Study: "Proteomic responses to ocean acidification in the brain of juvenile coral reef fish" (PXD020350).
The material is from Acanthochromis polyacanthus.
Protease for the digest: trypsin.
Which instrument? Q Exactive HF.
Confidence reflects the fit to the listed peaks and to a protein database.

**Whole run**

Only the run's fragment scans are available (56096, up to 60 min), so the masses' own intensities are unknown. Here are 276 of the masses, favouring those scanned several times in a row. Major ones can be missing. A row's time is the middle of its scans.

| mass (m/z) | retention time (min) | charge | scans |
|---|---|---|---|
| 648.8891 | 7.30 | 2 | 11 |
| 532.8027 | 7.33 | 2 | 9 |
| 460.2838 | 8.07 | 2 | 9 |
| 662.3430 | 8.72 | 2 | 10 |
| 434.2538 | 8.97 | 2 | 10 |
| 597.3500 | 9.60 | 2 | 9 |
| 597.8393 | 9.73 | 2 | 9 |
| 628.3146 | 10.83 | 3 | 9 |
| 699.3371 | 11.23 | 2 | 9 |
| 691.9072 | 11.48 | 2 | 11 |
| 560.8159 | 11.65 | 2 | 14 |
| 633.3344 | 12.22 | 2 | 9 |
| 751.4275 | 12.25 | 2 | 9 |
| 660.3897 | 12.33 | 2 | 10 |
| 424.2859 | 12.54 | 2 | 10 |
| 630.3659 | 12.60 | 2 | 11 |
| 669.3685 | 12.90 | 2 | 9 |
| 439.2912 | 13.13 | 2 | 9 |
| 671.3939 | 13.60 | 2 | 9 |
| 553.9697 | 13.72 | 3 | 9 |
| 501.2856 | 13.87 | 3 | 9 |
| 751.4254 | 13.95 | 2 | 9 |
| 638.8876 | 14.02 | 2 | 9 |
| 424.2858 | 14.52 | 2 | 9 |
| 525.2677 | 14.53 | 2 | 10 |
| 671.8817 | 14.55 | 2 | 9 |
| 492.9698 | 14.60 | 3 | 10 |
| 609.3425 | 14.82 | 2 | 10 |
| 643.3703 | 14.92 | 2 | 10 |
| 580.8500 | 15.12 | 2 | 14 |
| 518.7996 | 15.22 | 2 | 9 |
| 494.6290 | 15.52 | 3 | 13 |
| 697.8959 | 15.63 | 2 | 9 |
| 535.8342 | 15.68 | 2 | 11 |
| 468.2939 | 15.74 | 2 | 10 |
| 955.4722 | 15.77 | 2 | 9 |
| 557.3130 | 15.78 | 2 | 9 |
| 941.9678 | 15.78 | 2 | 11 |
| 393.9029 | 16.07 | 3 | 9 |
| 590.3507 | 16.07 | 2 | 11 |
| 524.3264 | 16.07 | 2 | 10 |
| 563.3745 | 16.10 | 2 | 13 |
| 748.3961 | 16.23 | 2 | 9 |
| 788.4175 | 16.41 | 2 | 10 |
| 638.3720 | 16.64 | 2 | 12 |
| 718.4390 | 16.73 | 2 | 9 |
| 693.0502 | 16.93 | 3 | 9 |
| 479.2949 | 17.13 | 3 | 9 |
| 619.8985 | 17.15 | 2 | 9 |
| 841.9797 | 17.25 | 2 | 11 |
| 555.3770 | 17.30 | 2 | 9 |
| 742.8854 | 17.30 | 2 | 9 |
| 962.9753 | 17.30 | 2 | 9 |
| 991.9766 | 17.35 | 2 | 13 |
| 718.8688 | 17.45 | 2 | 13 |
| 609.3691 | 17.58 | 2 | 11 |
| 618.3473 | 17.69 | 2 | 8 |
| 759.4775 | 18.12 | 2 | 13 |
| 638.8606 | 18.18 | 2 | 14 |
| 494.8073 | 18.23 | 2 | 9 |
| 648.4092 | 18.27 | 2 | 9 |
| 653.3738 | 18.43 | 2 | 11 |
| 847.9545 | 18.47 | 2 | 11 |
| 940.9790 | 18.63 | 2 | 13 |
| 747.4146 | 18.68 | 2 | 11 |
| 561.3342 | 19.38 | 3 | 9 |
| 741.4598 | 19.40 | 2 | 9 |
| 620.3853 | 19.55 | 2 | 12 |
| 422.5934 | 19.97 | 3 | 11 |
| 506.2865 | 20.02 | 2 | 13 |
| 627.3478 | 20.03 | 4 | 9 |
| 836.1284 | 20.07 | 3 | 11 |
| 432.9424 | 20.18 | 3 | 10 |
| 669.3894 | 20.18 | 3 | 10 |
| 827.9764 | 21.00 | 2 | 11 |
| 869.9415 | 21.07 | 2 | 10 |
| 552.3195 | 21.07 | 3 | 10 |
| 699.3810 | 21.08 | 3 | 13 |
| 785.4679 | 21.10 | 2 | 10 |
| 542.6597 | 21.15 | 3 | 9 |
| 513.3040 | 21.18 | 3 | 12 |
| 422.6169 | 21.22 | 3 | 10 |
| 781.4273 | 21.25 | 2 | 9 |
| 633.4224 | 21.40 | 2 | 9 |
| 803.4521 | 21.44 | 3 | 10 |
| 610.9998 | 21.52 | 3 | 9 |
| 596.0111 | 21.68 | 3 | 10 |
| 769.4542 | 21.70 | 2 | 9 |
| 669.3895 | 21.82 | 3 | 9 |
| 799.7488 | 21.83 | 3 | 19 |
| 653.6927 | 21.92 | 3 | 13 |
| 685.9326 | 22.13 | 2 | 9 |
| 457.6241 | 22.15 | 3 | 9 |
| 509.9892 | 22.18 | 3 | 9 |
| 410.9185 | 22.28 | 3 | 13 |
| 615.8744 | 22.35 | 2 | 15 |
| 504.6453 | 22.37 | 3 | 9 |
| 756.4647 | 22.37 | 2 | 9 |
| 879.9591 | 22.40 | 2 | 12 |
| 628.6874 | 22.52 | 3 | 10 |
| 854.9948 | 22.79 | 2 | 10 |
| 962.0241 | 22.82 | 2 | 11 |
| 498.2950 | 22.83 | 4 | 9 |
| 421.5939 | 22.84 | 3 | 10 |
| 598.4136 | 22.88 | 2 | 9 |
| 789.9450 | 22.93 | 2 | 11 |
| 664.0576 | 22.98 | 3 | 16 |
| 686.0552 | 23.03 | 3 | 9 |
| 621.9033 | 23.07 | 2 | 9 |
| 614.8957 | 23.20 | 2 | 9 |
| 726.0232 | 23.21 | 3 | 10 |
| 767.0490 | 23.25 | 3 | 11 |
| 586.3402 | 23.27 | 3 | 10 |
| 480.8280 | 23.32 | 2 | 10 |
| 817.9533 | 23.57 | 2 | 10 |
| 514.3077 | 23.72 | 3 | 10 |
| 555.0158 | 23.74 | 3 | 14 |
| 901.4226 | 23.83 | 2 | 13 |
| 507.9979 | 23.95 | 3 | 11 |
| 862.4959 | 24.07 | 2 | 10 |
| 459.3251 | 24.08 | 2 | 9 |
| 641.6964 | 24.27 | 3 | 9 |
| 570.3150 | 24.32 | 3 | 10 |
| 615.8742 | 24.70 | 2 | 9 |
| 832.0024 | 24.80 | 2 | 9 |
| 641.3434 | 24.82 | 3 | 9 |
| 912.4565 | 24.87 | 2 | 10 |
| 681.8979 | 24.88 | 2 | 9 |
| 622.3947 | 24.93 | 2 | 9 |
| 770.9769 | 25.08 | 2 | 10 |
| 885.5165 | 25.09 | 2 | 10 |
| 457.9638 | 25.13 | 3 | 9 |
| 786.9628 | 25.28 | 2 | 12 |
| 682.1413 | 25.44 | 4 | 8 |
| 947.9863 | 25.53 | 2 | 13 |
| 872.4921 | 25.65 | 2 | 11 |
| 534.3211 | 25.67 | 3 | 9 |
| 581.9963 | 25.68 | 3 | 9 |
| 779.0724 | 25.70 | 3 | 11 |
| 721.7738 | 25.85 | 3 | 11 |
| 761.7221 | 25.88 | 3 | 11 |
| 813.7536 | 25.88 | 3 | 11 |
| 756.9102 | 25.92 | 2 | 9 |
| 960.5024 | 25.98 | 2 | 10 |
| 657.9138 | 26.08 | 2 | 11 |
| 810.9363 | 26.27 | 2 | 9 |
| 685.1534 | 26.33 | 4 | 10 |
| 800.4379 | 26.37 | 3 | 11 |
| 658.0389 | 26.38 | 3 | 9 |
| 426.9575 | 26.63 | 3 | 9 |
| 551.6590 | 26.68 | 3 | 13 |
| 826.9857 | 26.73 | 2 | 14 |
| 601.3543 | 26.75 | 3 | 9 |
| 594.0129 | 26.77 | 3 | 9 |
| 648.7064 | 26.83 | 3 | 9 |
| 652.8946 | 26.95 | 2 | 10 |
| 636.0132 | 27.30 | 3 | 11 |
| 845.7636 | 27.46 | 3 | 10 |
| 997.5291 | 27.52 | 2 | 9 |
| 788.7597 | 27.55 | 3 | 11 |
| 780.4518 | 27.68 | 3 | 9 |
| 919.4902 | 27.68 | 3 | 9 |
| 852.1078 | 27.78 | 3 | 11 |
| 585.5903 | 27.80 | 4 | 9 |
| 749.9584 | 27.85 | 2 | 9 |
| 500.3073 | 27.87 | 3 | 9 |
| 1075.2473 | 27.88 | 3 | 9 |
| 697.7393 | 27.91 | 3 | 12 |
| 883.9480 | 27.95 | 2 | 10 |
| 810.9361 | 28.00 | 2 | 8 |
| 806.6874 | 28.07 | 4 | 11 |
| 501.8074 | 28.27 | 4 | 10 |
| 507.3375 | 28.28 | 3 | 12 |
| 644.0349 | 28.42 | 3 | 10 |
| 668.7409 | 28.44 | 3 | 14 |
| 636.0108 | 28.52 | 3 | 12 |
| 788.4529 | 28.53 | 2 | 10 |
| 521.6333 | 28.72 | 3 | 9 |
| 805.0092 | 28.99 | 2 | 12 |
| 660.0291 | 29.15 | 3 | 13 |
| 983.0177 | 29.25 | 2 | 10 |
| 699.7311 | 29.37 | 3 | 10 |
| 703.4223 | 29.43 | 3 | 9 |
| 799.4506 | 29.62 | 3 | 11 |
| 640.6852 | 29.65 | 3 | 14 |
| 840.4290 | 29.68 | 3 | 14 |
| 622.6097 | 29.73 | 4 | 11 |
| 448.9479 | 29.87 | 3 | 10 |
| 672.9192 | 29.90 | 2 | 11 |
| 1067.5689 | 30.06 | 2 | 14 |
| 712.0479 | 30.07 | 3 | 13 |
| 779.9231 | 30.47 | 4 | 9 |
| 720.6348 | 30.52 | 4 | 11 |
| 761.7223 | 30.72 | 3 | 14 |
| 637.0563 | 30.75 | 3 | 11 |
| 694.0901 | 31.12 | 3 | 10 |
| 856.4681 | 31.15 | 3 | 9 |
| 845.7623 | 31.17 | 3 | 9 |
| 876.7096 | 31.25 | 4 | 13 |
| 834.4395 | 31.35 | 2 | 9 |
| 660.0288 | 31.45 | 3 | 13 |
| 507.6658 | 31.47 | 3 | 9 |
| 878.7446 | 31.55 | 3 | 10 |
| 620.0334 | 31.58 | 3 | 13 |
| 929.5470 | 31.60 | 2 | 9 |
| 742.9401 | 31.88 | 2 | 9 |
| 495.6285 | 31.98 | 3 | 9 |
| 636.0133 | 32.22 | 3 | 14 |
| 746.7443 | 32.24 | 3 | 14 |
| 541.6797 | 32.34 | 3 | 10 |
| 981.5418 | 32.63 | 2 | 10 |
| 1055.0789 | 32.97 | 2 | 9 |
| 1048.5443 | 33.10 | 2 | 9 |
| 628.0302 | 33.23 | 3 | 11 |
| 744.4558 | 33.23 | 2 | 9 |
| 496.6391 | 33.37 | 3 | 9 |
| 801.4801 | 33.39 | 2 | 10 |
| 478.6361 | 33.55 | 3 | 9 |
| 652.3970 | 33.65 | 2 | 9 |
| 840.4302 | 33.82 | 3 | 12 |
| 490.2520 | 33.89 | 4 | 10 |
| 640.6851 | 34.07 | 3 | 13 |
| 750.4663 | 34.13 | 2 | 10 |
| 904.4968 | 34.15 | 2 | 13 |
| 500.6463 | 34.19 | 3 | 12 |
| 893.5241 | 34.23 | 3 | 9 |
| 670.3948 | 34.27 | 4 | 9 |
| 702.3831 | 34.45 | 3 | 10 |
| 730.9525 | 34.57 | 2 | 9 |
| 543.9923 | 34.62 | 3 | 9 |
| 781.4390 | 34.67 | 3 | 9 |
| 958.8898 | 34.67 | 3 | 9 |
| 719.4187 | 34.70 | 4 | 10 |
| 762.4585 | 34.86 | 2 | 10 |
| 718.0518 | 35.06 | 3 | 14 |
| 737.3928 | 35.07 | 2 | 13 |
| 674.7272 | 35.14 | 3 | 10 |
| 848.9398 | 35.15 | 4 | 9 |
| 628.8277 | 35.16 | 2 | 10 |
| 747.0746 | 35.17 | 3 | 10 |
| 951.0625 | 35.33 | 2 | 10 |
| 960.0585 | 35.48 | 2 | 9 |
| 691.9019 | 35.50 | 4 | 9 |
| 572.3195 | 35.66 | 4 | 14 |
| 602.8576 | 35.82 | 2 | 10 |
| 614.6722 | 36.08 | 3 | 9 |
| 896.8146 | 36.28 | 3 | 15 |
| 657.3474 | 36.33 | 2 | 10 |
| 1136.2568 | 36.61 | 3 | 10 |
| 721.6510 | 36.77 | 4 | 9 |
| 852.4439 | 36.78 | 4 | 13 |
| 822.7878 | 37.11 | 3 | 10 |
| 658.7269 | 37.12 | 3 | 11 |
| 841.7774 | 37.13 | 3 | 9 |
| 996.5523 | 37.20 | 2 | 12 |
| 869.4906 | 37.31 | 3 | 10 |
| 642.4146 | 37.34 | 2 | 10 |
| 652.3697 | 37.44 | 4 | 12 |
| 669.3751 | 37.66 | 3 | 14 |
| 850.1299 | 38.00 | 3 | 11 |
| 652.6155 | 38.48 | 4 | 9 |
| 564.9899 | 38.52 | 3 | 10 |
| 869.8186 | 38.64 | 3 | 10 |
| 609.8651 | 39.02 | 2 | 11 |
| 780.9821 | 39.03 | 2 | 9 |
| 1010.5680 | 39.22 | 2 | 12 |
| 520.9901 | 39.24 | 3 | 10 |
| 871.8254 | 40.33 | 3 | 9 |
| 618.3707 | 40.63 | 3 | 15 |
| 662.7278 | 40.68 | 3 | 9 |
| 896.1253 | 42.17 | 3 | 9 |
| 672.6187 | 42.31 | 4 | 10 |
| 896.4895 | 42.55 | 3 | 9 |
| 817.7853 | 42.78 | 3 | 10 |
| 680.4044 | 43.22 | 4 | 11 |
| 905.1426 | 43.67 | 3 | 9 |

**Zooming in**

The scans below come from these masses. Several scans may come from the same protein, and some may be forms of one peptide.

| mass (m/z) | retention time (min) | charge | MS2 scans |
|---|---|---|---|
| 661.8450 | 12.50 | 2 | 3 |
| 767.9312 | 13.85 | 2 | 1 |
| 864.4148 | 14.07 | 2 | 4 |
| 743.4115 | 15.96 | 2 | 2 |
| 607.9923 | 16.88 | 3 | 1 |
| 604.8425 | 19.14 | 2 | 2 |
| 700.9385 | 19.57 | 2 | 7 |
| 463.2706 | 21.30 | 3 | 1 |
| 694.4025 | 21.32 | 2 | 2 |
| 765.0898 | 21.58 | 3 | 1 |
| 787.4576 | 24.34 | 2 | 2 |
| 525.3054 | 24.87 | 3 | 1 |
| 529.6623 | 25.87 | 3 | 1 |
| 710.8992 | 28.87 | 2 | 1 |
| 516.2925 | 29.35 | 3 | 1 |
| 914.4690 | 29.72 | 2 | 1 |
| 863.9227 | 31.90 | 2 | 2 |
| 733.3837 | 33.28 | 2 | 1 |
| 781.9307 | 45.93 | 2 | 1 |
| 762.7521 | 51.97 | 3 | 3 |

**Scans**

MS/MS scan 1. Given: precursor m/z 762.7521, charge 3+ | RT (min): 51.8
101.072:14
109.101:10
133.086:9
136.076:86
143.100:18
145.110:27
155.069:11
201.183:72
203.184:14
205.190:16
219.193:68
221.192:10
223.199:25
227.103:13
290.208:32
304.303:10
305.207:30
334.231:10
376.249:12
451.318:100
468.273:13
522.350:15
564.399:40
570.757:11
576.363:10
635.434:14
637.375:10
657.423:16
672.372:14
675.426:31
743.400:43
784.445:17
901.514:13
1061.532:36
Proposed peptide: unassigned

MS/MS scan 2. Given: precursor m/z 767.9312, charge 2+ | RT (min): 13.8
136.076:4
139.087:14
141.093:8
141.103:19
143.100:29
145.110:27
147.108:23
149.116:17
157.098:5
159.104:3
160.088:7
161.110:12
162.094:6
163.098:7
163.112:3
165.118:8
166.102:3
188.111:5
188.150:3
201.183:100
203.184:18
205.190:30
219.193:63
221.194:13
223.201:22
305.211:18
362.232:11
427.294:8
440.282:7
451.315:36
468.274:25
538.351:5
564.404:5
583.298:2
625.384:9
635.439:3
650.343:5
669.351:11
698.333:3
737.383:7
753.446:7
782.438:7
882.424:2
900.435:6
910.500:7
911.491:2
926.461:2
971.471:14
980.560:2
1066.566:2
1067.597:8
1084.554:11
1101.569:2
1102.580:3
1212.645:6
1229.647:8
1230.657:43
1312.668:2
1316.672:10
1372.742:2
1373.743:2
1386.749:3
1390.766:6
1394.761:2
Proposed peptide: [iTRAQ8plex]-YSNIQSSK[iTRAQ8plex] (confidence 0.90)
Source protein: Keratin 18b (A0A3Q1GQN8) (or a close relative)
Explained peaks:
451.315	y_1
468.274	b_1
305.211	tag ion
669.351	b_3
1084.554	b_7
625.384	y_3
1067.597	y_7
782.438	b_4
440.282	a_1
910.500	b_5
753.446	y_4
538.351	y_2
136.076	Y immonium
1066.566	b_7-H2O
980.560	y_6
Further peaks fit a co-eluting peptide: [iTRAQ8plex]-GSSNSYAIK[iTRAQ8plex], charge 2, m/z 767.94; its peaks: y_2 564.404, y_3 635.439, b_4 650.343, b_6 900.435, b_7 971.471

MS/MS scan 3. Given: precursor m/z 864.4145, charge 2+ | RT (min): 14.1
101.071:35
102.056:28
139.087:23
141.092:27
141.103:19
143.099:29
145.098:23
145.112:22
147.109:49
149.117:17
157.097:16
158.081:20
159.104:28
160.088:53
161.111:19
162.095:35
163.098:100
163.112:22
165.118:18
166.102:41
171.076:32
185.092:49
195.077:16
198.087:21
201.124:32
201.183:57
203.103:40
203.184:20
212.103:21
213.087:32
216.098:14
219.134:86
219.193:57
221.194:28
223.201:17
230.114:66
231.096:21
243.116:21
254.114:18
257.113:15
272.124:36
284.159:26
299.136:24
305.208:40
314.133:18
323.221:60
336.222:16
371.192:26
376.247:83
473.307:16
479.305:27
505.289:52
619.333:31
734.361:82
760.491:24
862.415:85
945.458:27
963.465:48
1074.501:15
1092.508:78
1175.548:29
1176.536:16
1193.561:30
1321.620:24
Proposed peptide: unknown

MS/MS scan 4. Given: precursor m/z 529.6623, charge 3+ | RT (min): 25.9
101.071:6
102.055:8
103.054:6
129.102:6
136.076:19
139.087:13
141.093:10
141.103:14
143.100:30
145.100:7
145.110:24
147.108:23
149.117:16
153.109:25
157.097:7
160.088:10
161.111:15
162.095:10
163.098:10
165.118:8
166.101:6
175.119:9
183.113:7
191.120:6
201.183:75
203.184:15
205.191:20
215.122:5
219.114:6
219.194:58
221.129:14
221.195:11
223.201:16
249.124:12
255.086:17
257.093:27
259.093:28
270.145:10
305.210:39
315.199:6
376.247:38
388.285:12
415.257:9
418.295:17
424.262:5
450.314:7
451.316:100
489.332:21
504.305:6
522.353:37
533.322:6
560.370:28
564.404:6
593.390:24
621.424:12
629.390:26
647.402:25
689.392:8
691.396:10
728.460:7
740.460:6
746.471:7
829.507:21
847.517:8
Proposed peptide: [iTRAQ8plex]-ALASVTFAAK[iTRAQ8plex] (confidence 0.99)
Source protein: BAR/IMD domain-containing adapter protein 2 (A0A3Q1G940)
Explained peaks:
451.316	y_1
305.210	tag ion
376.247	b_1
522.353	y_2
560.370	b_3
629.390	b_4-H2O
647.402	b_4
593.390	y_3
829.507	b_6-H2O
489.332	b_2
847.517	b_6
746.471	b_5
728.460	b_5-H2O
740.460	y_4

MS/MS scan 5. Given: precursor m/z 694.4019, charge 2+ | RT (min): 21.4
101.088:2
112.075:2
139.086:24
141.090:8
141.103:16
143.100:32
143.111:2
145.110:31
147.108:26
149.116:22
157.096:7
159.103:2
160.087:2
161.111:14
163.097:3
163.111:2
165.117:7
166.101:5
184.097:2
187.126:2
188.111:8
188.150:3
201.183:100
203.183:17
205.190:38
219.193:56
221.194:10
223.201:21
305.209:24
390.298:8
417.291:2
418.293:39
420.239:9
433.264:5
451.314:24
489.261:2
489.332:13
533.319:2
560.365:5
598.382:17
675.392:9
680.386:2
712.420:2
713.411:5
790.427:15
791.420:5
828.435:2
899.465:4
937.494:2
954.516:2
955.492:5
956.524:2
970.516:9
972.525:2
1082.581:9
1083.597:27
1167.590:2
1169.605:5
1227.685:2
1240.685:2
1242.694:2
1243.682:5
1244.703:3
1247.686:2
Proposed peptide: [iTRAQ8plex]-LAADDFK[iTRAQ8plex] (confidence 0.99)
Source protein: Keratin 18b (A0A3Q1GQN8) (or a close relative)
Explained peaks:
418.293	b_1
305.209	tag ion
451.314	y_1
598.382	y_2
790.427	b_5
489.332	b_2
675.392	b_4
970.516	y_6
390.298	a_1
713.411	y_3
560.365	b_3
899.465	y_5
937.494	b_6
828.435	y_4

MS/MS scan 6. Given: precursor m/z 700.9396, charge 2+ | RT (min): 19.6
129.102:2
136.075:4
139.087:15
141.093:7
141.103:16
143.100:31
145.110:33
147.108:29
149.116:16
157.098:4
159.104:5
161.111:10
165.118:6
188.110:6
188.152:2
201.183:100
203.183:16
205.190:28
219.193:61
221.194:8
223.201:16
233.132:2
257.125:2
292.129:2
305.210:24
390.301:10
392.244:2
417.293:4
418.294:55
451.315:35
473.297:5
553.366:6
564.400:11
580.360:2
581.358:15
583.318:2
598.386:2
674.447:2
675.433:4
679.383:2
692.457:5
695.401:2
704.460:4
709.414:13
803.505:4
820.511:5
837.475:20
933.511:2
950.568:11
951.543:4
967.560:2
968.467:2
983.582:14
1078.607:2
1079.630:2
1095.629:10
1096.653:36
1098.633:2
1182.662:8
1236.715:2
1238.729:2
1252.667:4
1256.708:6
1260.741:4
Proposed peptide: [iTRAQ8plex]-LYNAALK[iTRAQ8plex] (confidence 0.45) or [iTRAQ8plex]-YLNAALK[iTRAQ8plex] (confidence 0.20) or [iTRAQ8plex]-YLQLGAK[iTRAQ8plex] (confidence 0.10) or none of these (confidence 0.25)
Explained peaks for the first candidate:
418.294	b_1
451.315	y_1
305.210	tag ion
837.475	b_5
581.358	b_2
983.582	y_6
564.400	y_2
950.568	b_6
390.301	a_1
553.366	a_2
820.511	y_5
136.075	Y immonium
257.125	internal NAA
695.401	b_3

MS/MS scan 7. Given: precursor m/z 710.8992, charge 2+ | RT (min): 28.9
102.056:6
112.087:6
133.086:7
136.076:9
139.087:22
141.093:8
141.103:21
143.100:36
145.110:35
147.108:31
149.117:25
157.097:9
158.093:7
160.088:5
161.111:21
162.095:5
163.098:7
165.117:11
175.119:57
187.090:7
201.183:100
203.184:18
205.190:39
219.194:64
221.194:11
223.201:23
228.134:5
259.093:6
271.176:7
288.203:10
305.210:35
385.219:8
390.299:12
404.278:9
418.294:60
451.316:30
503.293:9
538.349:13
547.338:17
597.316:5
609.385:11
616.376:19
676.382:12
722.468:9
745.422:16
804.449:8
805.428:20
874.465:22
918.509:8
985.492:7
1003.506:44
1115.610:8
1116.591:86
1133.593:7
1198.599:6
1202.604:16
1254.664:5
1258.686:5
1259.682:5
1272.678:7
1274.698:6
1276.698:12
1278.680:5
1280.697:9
Proposed peptide: [iTRAQ8plex]-LEEELTNLR (confidence 0.99)
Source protein: Keratin 18b (A0A3Q1GQN8) (or a close relative)
Explained peaks:
418.294	b_1
175.119	y_1
1003.506	y_8
305.210	tag ion
874.465	y_7
805.428	b_4
616.376	y_5
547.338	b_2
745.422	y_6
676.382	b_3
390.299	a_1
288.203	y_2
503.293	y_4
918.509	b_5
385.219	y_3-NH3
271.176	y_2-NH3
985.492	y_8-H2O
158.093	y_1-NH3
1133.593	b_7
112.087	R-NH3 immonium
102.056	E immonium

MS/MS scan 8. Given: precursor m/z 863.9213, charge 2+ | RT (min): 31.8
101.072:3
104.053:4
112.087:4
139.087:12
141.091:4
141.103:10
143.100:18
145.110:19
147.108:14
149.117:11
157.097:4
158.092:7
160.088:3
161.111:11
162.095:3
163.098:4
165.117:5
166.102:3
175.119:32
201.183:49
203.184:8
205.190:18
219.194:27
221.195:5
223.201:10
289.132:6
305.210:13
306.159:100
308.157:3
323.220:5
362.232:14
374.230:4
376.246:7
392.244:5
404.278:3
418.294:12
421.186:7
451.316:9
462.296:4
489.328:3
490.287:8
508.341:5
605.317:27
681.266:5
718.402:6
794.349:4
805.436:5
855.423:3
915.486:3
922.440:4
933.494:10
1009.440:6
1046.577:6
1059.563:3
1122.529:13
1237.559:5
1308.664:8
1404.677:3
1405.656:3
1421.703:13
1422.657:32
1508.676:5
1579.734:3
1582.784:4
Proposed peptide: [iTRAQ8plex]-GQDLSQIMEDMR (confidence 0.99)
Source protein: Keratin 18b (A0A3Q1GQN8) (or a close relative)
Explained peaks:
306.159	y_2
175.119	y_1
605.317	b_3
362.232	b_1
1421.703	b_10
1122.529	y_9
305.210	tag ion
933.494	b_6
490.287	b_2
158.092	y_1-NH3
421.186	y_3
1009.440	y_8
718.402	b_4
1046.577	b_7
289.132	y_2-NH3
681.266	y_5
1237.559	y_10
805.436	b_5
104.053	M immonium
112.087	R-NH3 immonium
462.296	a_2
794.349	y_6
1404.677	b_10-NH3
915.486	b_6-H2O
101.072	Q immonium

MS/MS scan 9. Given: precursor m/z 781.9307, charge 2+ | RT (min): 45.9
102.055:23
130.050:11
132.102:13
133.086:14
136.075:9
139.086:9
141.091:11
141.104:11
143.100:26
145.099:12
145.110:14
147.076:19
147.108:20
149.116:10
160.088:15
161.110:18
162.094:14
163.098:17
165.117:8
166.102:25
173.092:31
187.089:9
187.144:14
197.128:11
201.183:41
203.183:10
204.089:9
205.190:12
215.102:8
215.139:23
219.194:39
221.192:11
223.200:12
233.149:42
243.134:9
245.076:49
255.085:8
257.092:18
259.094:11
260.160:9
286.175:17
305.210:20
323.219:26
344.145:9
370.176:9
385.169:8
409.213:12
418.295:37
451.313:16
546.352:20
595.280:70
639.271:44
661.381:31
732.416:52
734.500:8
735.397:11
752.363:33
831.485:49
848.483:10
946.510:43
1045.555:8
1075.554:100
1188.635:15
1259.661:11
Proposed peptide: [iTRAQ8plex]-LQDAVDELAATI (confidence 0.99)
Source protein: Keratin 18b (A0A3Q1GQN8) (or a close relative)
Explained peaks:
1075.554	b_7
732.416	b_4
831.485	b_5
946.510	b_6
233.149	y_2
418.295	b_1
661.381	b_3
102.055	E immonium
215.139	y_2-H2O
305.210	tag ion
546.352	b_2
286.175	y_3-H2O
1188.635	b_8
132.102	y_1
344.145	internal VDE

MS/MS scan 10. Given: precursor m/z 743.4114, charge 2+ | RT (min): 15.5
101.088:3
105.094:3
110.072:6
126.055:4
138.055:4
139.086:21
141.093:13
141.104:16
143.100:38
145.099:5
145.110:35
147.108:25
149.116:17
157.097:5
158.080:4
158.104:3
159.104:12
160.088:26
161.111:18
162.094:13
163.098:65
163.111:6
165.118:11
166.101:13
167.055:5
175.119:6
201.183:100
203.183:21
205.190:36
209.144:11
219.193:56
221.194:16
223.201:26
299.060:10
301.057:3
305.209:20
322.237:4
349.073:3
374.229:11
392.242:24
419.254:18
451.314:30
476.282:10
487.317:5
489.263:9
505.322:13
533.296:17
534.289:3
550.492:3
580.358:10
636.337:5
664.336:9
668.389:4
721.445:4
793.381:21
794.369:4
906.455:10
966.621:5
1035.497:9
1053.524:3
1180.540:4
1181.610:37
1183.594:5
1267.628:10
Proposed peptide: [iTRAQ8plex]-NNMEIEK[iTRAQ8plex] (confidence 0.90)
Source protein: Keratin 18b (A0A3Q1GQN8) (or a close relative)
Explained peaks:
451.314	y_1
793.381	b_4
305.209	tag ion
419.254	b_1
533.296	b_2
906.455	b_5
580.358	y_2
1035.497	b_6
664.336	b_3
636.337	a_3
534.289	y_6++

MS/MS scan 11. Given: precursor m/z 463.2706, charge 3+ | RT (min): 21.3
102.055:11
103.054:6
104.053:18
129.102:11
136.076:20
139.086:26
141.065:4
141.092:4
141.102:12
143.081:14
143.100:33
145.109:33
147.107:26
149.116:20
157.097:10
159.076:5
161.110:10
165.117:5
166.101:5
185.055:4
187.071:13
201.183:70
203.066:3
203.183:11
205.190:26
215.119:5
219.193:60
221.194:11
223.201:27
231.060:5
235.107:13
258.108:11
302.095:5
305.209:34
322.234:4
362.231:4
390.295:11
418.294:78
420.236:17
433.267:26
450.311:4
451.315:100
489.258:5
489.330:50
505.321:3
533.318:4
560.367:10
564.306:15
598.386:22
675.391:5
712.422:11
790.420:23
Same neutral mass as scan 5, at another charge and at about the same time. The peaks in common include scan 5's b_1, b_2, b_3, b_4, b_5, y_1 and y_2.
Proposed peptide: [iTRAQ8plex]-LAADDFK[iTRAQ8plex] (confidence 0.99)
Source protein: Keratin 18b (A0A3Q1GQN8) (or a close relative)
Explained peaks:
451.315	y_1
418.294	b_1
489.330	b_2
305.209	tag ion
790.420	b_5
598.386	y_2
390.295	a_1
258.108	internal AAD
560.367	b_3
302.095	internal ADD
675.391	b_4

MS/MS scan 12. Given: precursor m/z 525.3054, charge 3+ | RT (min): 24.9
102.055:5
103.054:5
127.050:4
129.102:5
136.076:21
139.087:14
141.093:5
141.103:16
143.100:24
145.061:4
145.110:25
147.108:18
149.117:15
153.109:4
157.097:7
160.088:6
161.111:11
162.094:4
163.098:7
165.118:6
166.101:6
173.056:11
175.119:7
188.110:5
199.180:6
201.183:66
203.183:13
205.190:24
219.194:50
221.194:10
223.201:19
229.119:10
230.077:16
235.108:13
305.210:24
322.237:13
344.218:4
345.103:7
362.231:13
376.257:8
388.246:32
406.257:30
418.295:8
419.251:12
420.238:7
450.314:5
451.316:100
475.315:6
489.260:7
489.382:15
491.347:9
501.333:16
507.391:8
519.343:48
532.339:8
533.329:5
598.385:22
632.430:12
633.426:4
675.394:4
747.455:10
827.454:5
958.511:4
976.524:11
Proposed peptide: [iTRAQ8plex]-TLLDGGDFK[iTRAQ8plex] (confidence 0.99)
Source protein: Keratin 18b (A0A3Q1GQN8) (or a close relative)
Explained peaks:
451.316	y_1
519.343	b_2
406.257	b_1
305.210	tag ion
598.385	y_2
501.333	b_2-H2O
230.077	internal DGG
632.430	b_3
976.524	b_7
747.455	b_4
491.347	a_2
345.103	internal DGGD
827.454	y_5
958.511	b_7-H2O

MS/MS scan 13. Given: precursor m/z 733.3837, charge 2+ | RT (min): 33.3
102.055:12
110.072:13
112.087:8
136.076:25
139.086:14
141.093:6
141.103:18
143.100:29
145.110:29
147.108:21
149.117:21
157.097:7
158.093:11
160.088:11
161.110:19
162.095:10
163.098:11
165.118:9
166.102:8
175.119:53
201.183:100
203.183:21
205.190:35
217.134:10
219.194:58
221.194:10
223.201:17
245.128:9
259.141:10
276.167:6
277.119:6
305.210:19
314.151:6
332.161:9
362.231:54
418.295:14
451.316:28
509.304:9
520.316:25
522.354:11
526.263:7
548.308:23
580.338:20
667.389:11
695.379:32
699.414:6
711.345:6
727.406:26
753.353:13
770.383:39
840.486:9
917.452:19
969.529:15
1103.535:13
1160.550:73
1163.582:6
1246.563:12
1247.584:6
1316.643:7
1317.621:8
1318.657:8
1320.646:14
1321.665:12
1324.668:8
Proposed peptide: [iTRAQ8plex]-GWFPFSYTR selected as M+1 (confidence 0.99)
Source protein: BAR/IMD domain-containing adapter protein 2 (A0A3Q1G940)
Explained peaks:
362.231	b_1
175.119	y_1
770.383	y_6
695.379	b_3
136.076	Y immonium
520.316	a_2
548.308	b_2
917.452	y_7
305.210	tag ion
1103.535	y_8
753.353	y_6-NH3
158.093	y_1-NH3
667.389	a_3
259.141	y_2-NH3
332.161	internal PFS
112.087	R-NH3 immonium
526.263	y_4
314.151	internal PFS-H2O
276.167	y_2

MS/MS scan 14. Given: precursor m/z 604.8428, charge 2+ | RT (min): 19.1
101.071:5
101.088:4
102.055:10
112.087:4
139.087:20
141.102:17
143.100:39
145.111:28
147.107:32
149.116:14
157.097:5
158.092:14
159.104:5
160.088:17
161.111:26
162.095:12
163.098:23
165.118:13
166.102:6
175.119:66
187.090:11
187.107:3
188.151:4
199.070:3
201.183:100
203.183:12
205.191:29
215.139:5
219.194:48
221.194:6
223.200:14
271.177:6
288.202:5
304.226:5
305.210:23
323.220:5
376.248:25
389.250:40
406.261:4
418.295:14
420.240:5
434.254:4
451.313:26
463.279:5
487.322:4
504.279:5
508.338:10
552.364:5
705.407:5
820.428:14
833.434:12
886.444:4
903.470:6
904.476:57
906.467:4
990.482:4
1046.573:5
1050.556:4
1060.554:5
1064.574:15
Proposed peptide: [iTRAQ8plex]-ASLEDTLR (confidence 0.99)
Source protein: Keratin 18b (A0A3Q1GQN8) (or a close relative)
Explained peaks:
175.119	y_1
389.250	y_3
376.248	b_1
305.210	tag ion
158.092	y_1-NH3
820.428	b_5
833.434	y_7
102.055	E immonium
903.470	b_6-H2O
271.177	y_2-NH3
288.202	y_2
504.279	y_4
463.279	b_2
705.407	b_4
112.087	R-NH3 immonium

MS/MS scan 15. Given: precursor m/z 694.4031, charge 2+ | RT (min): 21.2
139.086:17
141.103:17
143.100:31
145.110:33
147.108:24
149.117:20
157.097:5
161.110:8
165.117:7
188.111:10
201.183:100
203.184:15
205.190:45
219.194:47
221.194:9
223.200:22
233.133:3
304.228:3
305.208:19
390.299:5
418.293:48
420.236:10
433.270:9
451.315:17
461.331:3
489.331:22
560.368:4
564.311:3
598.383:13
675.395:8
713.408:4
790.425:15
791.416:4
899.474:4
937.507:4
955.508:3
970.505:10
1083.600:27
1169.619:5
Same neutral mass as scan 11, in a different charge state and at about the same time. Shared peaks include scan 11's b_1, b_2, b_3, b_4, b_5, y_1 and y_2.
Proposed peptide: [iTRAQ8plex]-LAADDFK[iTRAQ8plex] (confidence 0.99)
Source protein: Keratin 18b (A0A3Q1GQN8) (or a close relative)
Explained peaks:
418.293	b_1
489.331	b_2
305.208	tag ion
451.315	y_1
790.425	b_5
598.383	y_2
970.505	y_6
675.395	b_4
390.299	a_1
713.408	y_3
899.474	y_5
560.368	b_3
461.331	a_2

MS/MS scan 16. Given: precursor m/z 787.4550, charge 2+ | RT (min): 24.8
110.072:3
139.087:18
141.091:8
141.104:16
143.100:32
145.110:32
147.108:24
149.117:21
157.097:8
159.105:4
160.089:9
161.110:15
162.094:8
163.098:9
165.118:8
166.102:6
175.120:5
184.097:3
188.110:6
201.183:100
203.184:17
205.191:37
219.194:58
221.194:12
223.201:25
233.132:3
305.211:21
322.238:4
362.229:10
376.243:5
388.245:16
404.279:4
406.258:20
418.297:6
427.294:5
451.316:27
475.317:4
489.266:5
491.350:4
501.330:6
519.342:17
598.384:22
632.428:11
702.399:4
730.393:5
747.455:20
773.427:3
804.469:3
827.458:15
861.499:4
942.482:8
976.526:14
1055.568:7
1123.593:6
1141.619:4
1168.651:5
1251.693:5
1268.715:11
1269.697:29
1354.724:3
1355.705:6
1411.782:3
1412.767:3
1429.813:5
Same neutral mass as scan 12, at another charge and at about the same time. Recurring here: that scan's b_1, b_2, b_3, b_4, b_7, y_1, y_2 and y_5.
Proposed peptide: [iTRAQ8plex]-TLLDGGDFK[iTRAQ8plex] (confidence 0.99)
Source protein: Keratin 18b (A0A3Q1GQN8) (or a close relative)
Explained peaks:
451.316	y_1
598.384	y_2
305.211	tag ion
747.455	b_4
406.258	b_1
519.342	b_2
827.458	y_5
976.526	b_7
632.428	b_3
942.482	y_6
1055.568	y_7
501.330	b_2-H2O
1123.593	b_8
1168.651	y_8
861.499	b_6
491.350	a_2
804.469	b_5

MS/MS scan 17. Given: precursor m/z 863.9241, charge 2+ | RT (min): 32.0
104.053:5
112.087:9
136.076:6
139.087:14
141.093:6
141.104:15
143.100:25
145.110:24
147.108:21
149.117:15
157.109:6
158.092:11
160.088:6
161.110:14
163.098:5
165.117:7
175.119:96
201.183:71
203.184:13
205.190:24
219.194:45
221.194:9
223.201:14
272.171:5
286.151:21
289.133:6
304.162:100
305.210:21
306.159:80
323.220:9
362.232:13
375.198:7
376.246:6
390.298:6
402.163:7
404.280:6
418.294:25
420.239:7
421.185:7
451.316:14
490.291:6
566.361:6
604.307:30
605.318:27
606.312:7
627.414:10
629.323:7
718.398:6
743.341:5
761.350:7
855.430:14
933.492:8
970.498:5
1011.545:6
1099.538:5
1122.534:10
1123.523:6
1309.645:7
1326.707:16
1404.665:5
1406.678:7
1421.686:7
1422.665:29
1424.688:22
Same precursor as scan 8 and at about the same time. The peaks in common include scan 8's b_3, b_4, b_6, b_10, y_1, y_2, y_3 and y_9.
Proposed peptide: [iTRAQ8plex]-GQDLSQIMEDMR (confidence 0.99)
Source protein: Keratin 18b (A0A3Q1GQN8) (or a close relative)
Explained peaks:
175.119	y_1
306.159	y_2
605.318	b_3
305.210	tag ion
362.232	b_1
158.092	y_1-NH3
1122.534	y_9
112.087	R-NH3 immonium
933.492	b_6
1421.686	b_10
421.185	y_3
289.133	y_2-NH3
157.109	y_1-H2O
718.398	b_4
490.291	b_2
104.053	M immonium
1404.665	b_10-NH3

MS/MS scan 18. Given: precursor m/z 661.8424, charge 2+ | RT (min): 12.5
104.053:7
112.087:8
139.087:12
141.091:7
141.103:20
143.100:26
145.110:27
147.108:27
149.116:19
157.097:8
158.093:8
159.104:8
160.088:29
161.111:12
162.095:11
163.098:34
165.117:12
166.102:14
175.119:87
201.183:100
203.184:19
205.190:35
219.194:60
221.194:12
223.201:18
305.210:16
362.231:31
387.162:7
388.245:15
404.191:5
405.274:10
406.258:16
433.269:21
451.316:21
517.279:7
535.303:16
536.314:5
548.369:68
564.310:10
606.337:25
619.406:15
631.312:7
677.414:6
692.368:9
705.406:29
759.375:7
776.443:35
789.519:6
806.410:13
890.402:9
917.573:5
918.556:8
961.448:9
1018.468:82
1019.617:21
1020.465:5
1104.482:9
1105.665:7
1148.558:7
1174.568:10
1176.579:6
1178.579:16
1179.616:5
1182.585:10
Proposed peptide: [iTRAQ8plex]-GAMQNLNDR (confidence 0.99)
Source protein: Keratin 18b (A0A3Q1GQN8) (or a close relative)
Explained peaks:
175.119	y_1
362.231	b_1
433.269	b_2
305.210	tag ion
806.410	b_5
564.310	b_3
405.274	a_2
692.368	b_4
961.448	y_8
890.402	y_7
158.093	y_1-NH3
112.087	R-NH3 immonium
517.279	y_4
759.375	y_6
631.312	y_5
104.053	M immonium
387.162	y_3-NH3
1148.558	b_8
404.191	y_3
536.314	a_3
Further peaks fit a co-eluting peptide: [iTRAQ8plex]-TEAVAPK[iTRAQ8plex], charge 2, m/z 662.41; its peaks: y_1 451.316, b_2 535.303, y_2 548.369, b_3 606.337, y_3 619.406, b_4 705.406, b_5 776.443, y_6 918.556

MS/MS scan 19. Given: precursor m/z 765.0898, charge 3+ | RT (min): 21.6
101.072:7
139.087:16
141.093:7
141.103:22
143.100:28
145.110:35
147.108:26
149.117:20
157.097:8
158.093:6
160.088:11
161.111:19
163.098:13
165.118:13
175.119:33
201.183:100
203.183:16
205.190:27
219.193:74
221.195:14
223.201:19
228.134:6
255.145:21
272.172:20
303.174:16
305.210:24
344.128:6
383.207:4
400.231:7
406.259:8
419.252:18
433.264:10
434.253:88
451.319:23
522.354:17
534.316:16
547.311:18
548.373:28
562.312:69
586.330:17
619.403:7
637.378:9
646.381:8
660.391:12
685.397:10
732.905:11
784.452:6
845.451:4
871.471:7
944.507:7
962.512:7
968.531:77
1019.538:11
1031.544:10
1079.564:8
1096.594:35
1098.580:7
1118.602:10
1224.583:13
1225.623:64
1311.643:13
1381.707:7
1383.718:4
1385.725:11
Proposed peptide: [iTRAQ8plex]-NQISQSGVQVDVDAPK[iTRAQ8plex] (confidence 0.90)
Source protein: Keratin 18b (A0A3Q1GQN8) (or a close relative)
Explained peaks:
548.373	y_2
305.210	tag ion
451.319	y_1
547.311	b_2
419.252	b_1
660.391	b_3
1019.538	b_7
1118.602	b_8
962.512	b_6
101.072	Q immonium
619.403	y_3
944.507	b_6-H2O

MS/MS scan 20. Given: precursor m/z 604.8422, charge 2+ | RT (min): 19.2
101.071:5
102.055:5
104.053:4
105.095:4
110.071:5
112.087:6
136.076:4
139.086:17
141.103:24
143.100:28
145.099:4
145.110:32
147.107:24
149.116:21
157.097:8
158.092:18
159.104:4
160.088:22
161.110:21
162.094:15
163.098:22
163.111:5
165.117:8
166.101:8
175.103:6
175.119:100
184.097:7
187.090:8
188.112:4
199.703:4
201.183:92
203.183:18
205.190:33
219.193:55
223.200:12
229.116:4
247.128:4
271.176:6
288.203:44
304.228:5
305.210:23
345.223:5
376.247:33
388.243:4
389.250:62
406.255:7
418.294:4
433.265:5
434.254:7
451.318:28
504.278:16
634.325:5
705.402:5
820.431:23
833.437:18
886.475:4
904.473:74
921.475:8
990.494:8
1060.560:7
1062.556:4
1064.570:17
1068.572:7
The same precursor as scan 14 and at about the same time. Shared peaks include scan 14's b_1, b_4, b_5, y_1, y_2, y_3, y_4 and y_7.
Proposed peptide: [iTRAQ8plex]-ASLEDTLR (confidence 0.98)
Source protein: Keratin 18b (A0A3Q1GQN8) (or a close relative)
Explained peaks:
175.119	y_1
389.250	y_3
288.203	y_2
376.247	b_1
305.210	tag ion
820.431	b_5
833.437	y_7
158.092	y_1-NH3
504.278	y_4
921.475	b_6
112.087	R-NH3 immonium
271.176	y_2-NH3
102.055	E immonium
705.402	b_4

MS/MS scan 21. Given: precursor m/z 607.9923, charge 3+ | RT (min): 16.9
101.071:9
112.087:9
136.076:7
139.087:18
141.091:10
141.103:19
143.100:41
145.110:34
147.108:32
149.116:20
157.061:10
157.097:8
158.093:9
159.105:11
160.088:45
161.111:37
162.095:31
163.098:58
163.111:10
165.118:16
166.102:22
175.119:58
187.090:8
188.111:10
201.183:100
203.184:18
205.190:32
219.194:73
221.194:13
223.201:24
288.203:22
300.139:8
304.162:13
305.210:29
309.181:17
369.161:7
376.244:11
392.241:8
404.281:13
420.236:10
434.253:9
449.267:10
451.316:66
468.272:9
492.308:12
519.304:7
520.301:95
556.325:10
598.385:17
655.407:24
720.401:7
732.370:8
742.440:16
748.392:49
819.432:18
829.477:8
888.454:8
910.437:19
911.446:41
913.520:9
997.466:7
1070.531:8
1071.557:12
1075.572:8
Proposed peptide: [iTRAQ8plex]-SGAPMASSSSGFK[iTRAQ8plex] (confidence 0.99)
Source protein: Keratin 18b (A0A3Q1GQN8) (or a close relative)
Explained peaks:
520.301	b_3
451.316	y_1
748.392	b_5
305.210	tag ion
655.407	y_3
819.432	b_6
598.385	y_2
742.440	y_4
492.308	a_3
449.267	b_2
392.241	b_1
829.477	y_5
300.139	internal APM
888.454	b_7-H2O
720.401	a_5

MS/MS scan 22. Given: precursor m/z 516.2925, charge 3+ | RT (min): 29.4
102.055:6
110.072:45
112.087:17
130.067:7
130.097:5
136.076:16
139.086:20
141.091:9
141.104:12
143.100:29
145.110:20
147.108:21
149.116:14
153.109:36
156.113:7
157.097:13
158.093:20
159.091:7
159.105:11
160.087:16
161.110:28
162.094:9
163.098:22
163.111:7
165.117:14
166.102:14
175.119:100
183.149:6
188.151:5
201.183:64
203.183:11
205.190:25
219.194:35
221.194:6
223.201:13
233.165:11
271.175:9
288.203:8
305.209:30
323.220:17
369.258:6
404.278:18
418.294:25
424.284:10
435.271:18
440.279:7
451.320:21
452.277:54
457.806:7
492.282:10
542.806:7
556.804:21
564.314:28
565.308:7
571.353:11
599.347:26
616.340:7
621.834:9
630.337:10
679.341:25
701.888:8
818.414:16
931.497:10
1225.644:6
Proposed peptide: [iTRAQ8plex]-FFIRDEFLR (confidence 0.99)
Source protein: Guanine nucleotide-binding protein G(olf) subunit alpha (A0A3Q1F439)
Explained peaks:
175.119	y_1
452.277	b_1
305.209	tag ion
564.314	y_4
599.347	b_2
679.341	y_5
556.804	b_6++
158.093	y_1-NH3
435.271	y_3
112.087	R-NH3 immonium
818.414	y_6-NH3
571.353	a_2
630.337	b_7++
492.282	b_5++
424.284	a_1
931.497	y_7-NH3
271.175	y_2-NH3
288.203	y_2
102.055	E immonium

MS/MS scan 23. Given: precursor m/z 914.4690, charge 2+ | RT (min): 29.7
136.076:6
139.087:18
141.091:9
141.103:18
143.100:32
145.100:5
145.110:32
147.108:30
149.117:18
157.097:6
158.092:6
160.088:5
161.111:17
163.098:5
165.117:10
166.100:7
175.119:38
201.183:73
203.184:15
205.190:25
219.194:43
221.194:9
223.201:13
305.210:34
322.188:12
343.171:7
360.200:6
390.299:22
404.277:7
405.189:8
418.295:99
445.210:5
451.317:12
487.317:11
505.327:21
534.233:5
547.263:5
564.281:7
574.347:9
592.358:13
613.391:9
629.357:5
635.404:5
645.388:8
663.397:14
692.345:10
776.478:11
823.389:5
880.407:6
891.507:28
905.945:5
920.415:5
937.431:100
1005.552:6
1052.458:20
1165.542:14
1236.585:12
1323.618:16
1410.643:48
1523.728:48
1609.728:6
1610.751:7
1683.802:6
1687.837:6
Proposed peptide: [iTRAQ8plex]-LSSALDGGMGAGFGGAR (confidence 0.99)
Source protein: Keratin 18b (A0A3Q1GQN8) (or a close relative)
Explained peaks:
937.431	y_11
418.295	b_1
1410.643	y_16
175.119	y_1
305.210	tag ion
891.507	b_6
390.299	a_1
505.327	b_2
1052.458	y_12
1323.618	y_15
663.397	b_4
1165.542	y_13
592.358	b_3
1236.585	y_14
776.478	b_5
487.317	b_2-H2O
692.345	y_8
574.347	b_3-H2O
645.388	b_4-H2O
343.171	y_4-NH3
564.281	y_6
1005.552	b_8
158.092	y_1-NH3
360.200	y_4
880.407	y_10
920.415	y_11-NH3
905.945	precursor-NH3++
547.263	y_6-NH3
635.404	a_4
823.389	y_9

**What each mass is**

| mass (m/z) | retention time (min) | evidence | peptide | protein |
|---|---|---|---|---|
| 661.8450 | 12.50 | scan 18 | [iTRAQ8plex]-GAMQNLNDR | Keratin 18b (A0A3Q1GQN8) (or a close relative) |
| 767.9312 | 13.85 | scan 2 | [iTRAQ8plex]-YSNIQSSK[iTRAQ8plex] | Keratin 18b (A0A3Q1GQN8) (or a close relative) |
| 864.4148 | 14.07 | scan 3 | no label | - |
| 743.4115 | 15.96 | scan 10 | [iTRAQ8plex]-NNMEIEK[iTRAQ8plex] | Keratin 18b (A0A3Q1GQN8) (or a close relative) |
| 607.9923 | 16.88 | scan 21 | [iTRAQ8plex]-SGAPMASSSSGFK[iTRAQ8plex] | Keratin 18b (A0A3Q1GQN8) (or a close relative) |
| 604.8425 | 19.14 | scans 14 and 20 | [iTRAQ8plex]-ASLEDTLR | Keratin 18b (A0A3Q1GQN8) (or a close relative) |
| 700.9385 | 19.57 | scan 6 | [iTRAQ8plex]-LYNAALK[iTRAQ8plex] (only a guess) | - |
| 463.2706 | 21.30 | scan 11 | [iTRAQ8plex]-LAADDFK[iTRAQ8plex] | Keratin 18b (A0A3Q1GQN8) (or a close relative) |
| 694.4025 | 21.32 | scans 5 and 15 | [iTRAQ8plex]-LAADDFK[iTRAQ8plex] | Keratin 18b (A0A3Q1GQN8) (or a close relative) |
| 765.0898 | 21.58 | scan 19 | [iTRAQ8plex]-NQISQSGVQVDVDAPK[iTRAQ8plex] | Keratin 18b (A0A3Q1GQN8) (or a close relative) |
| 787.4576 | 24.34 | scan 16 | [iTRAQ8plex]-TLLDGGDFK[iTRAQ8plex] | Keratin 18b (A0A3Q1GQN8) (or a close relative) |
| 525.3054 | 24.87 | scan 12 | [iTRAQ8plex]-TLLDGGDFK[iTRAQ8plex] | Keratin 18b (A0A3Q1GQN8) (or a close relative) |
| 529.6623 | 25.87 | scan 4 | [iTRAQ8plex]-ALASVTFAAK[iTRAQ8plex] | BAR/IMD domain-containing adapter protein 2 (A0A3Q1G940) |
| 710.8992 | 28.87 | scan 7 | [iTRAQ8plex]-LEEELTNLR | Keratin 18b (A0A3Q1GQN8) (or a close relative) |
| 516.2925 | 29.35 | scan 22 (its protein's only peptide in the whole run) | [iTRAQ8plex]-FFIRDEFLR | Guanine nucleotide-binding protein G(olf) subunit alpha (A0A3Q1F439) (rests on one peptide) |
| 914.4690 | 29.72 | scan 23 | [iTRAQ8plex]-LSSALDGGMGAGFGGAR | Keratin 18b (A0A3Q1GQN8) (or a close relative) |
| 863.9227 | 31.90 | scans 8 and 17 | [iTRAQ8plex]-GQDLSQIMEDMR | Keratin 18b (A0A3Q1GQN8) (or a close relative) |
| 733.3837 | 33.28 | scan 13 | [iTRAQ8plex]-GWFPFSYTR selected as M+1 | BAR/IMD domain-containing adapter protein 2 (A0A3Q1G940) |
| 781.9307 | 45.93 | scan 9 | [iTRAQ8plex]-LQDAVDELAATI | Keratin 18b (A0A3Q1GQN8) (or a close relative) |
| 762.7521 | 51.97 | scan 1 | no label | - |

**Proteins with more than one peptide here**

- Scans 2, 5, 7, 8, 9, 10, 11, 12, 14, 15, 16, 17, 18, 19, 20, 21 and 23: 12 peptides of Keratin 18b (A0A3Q1GQN8). These scans cover residues 5-12, 48-77, 96-104, 173-179, 240-267, 332-339, 345-351, 359-367 and 396-416 of its 416 residues.
- Scans 4 and 13: 2 peptides of BAR/IMD domain-containing adapter protein 2 (A0A3Q1G940). These scans cover residues 47-56 and 448-456 of its 555 residues.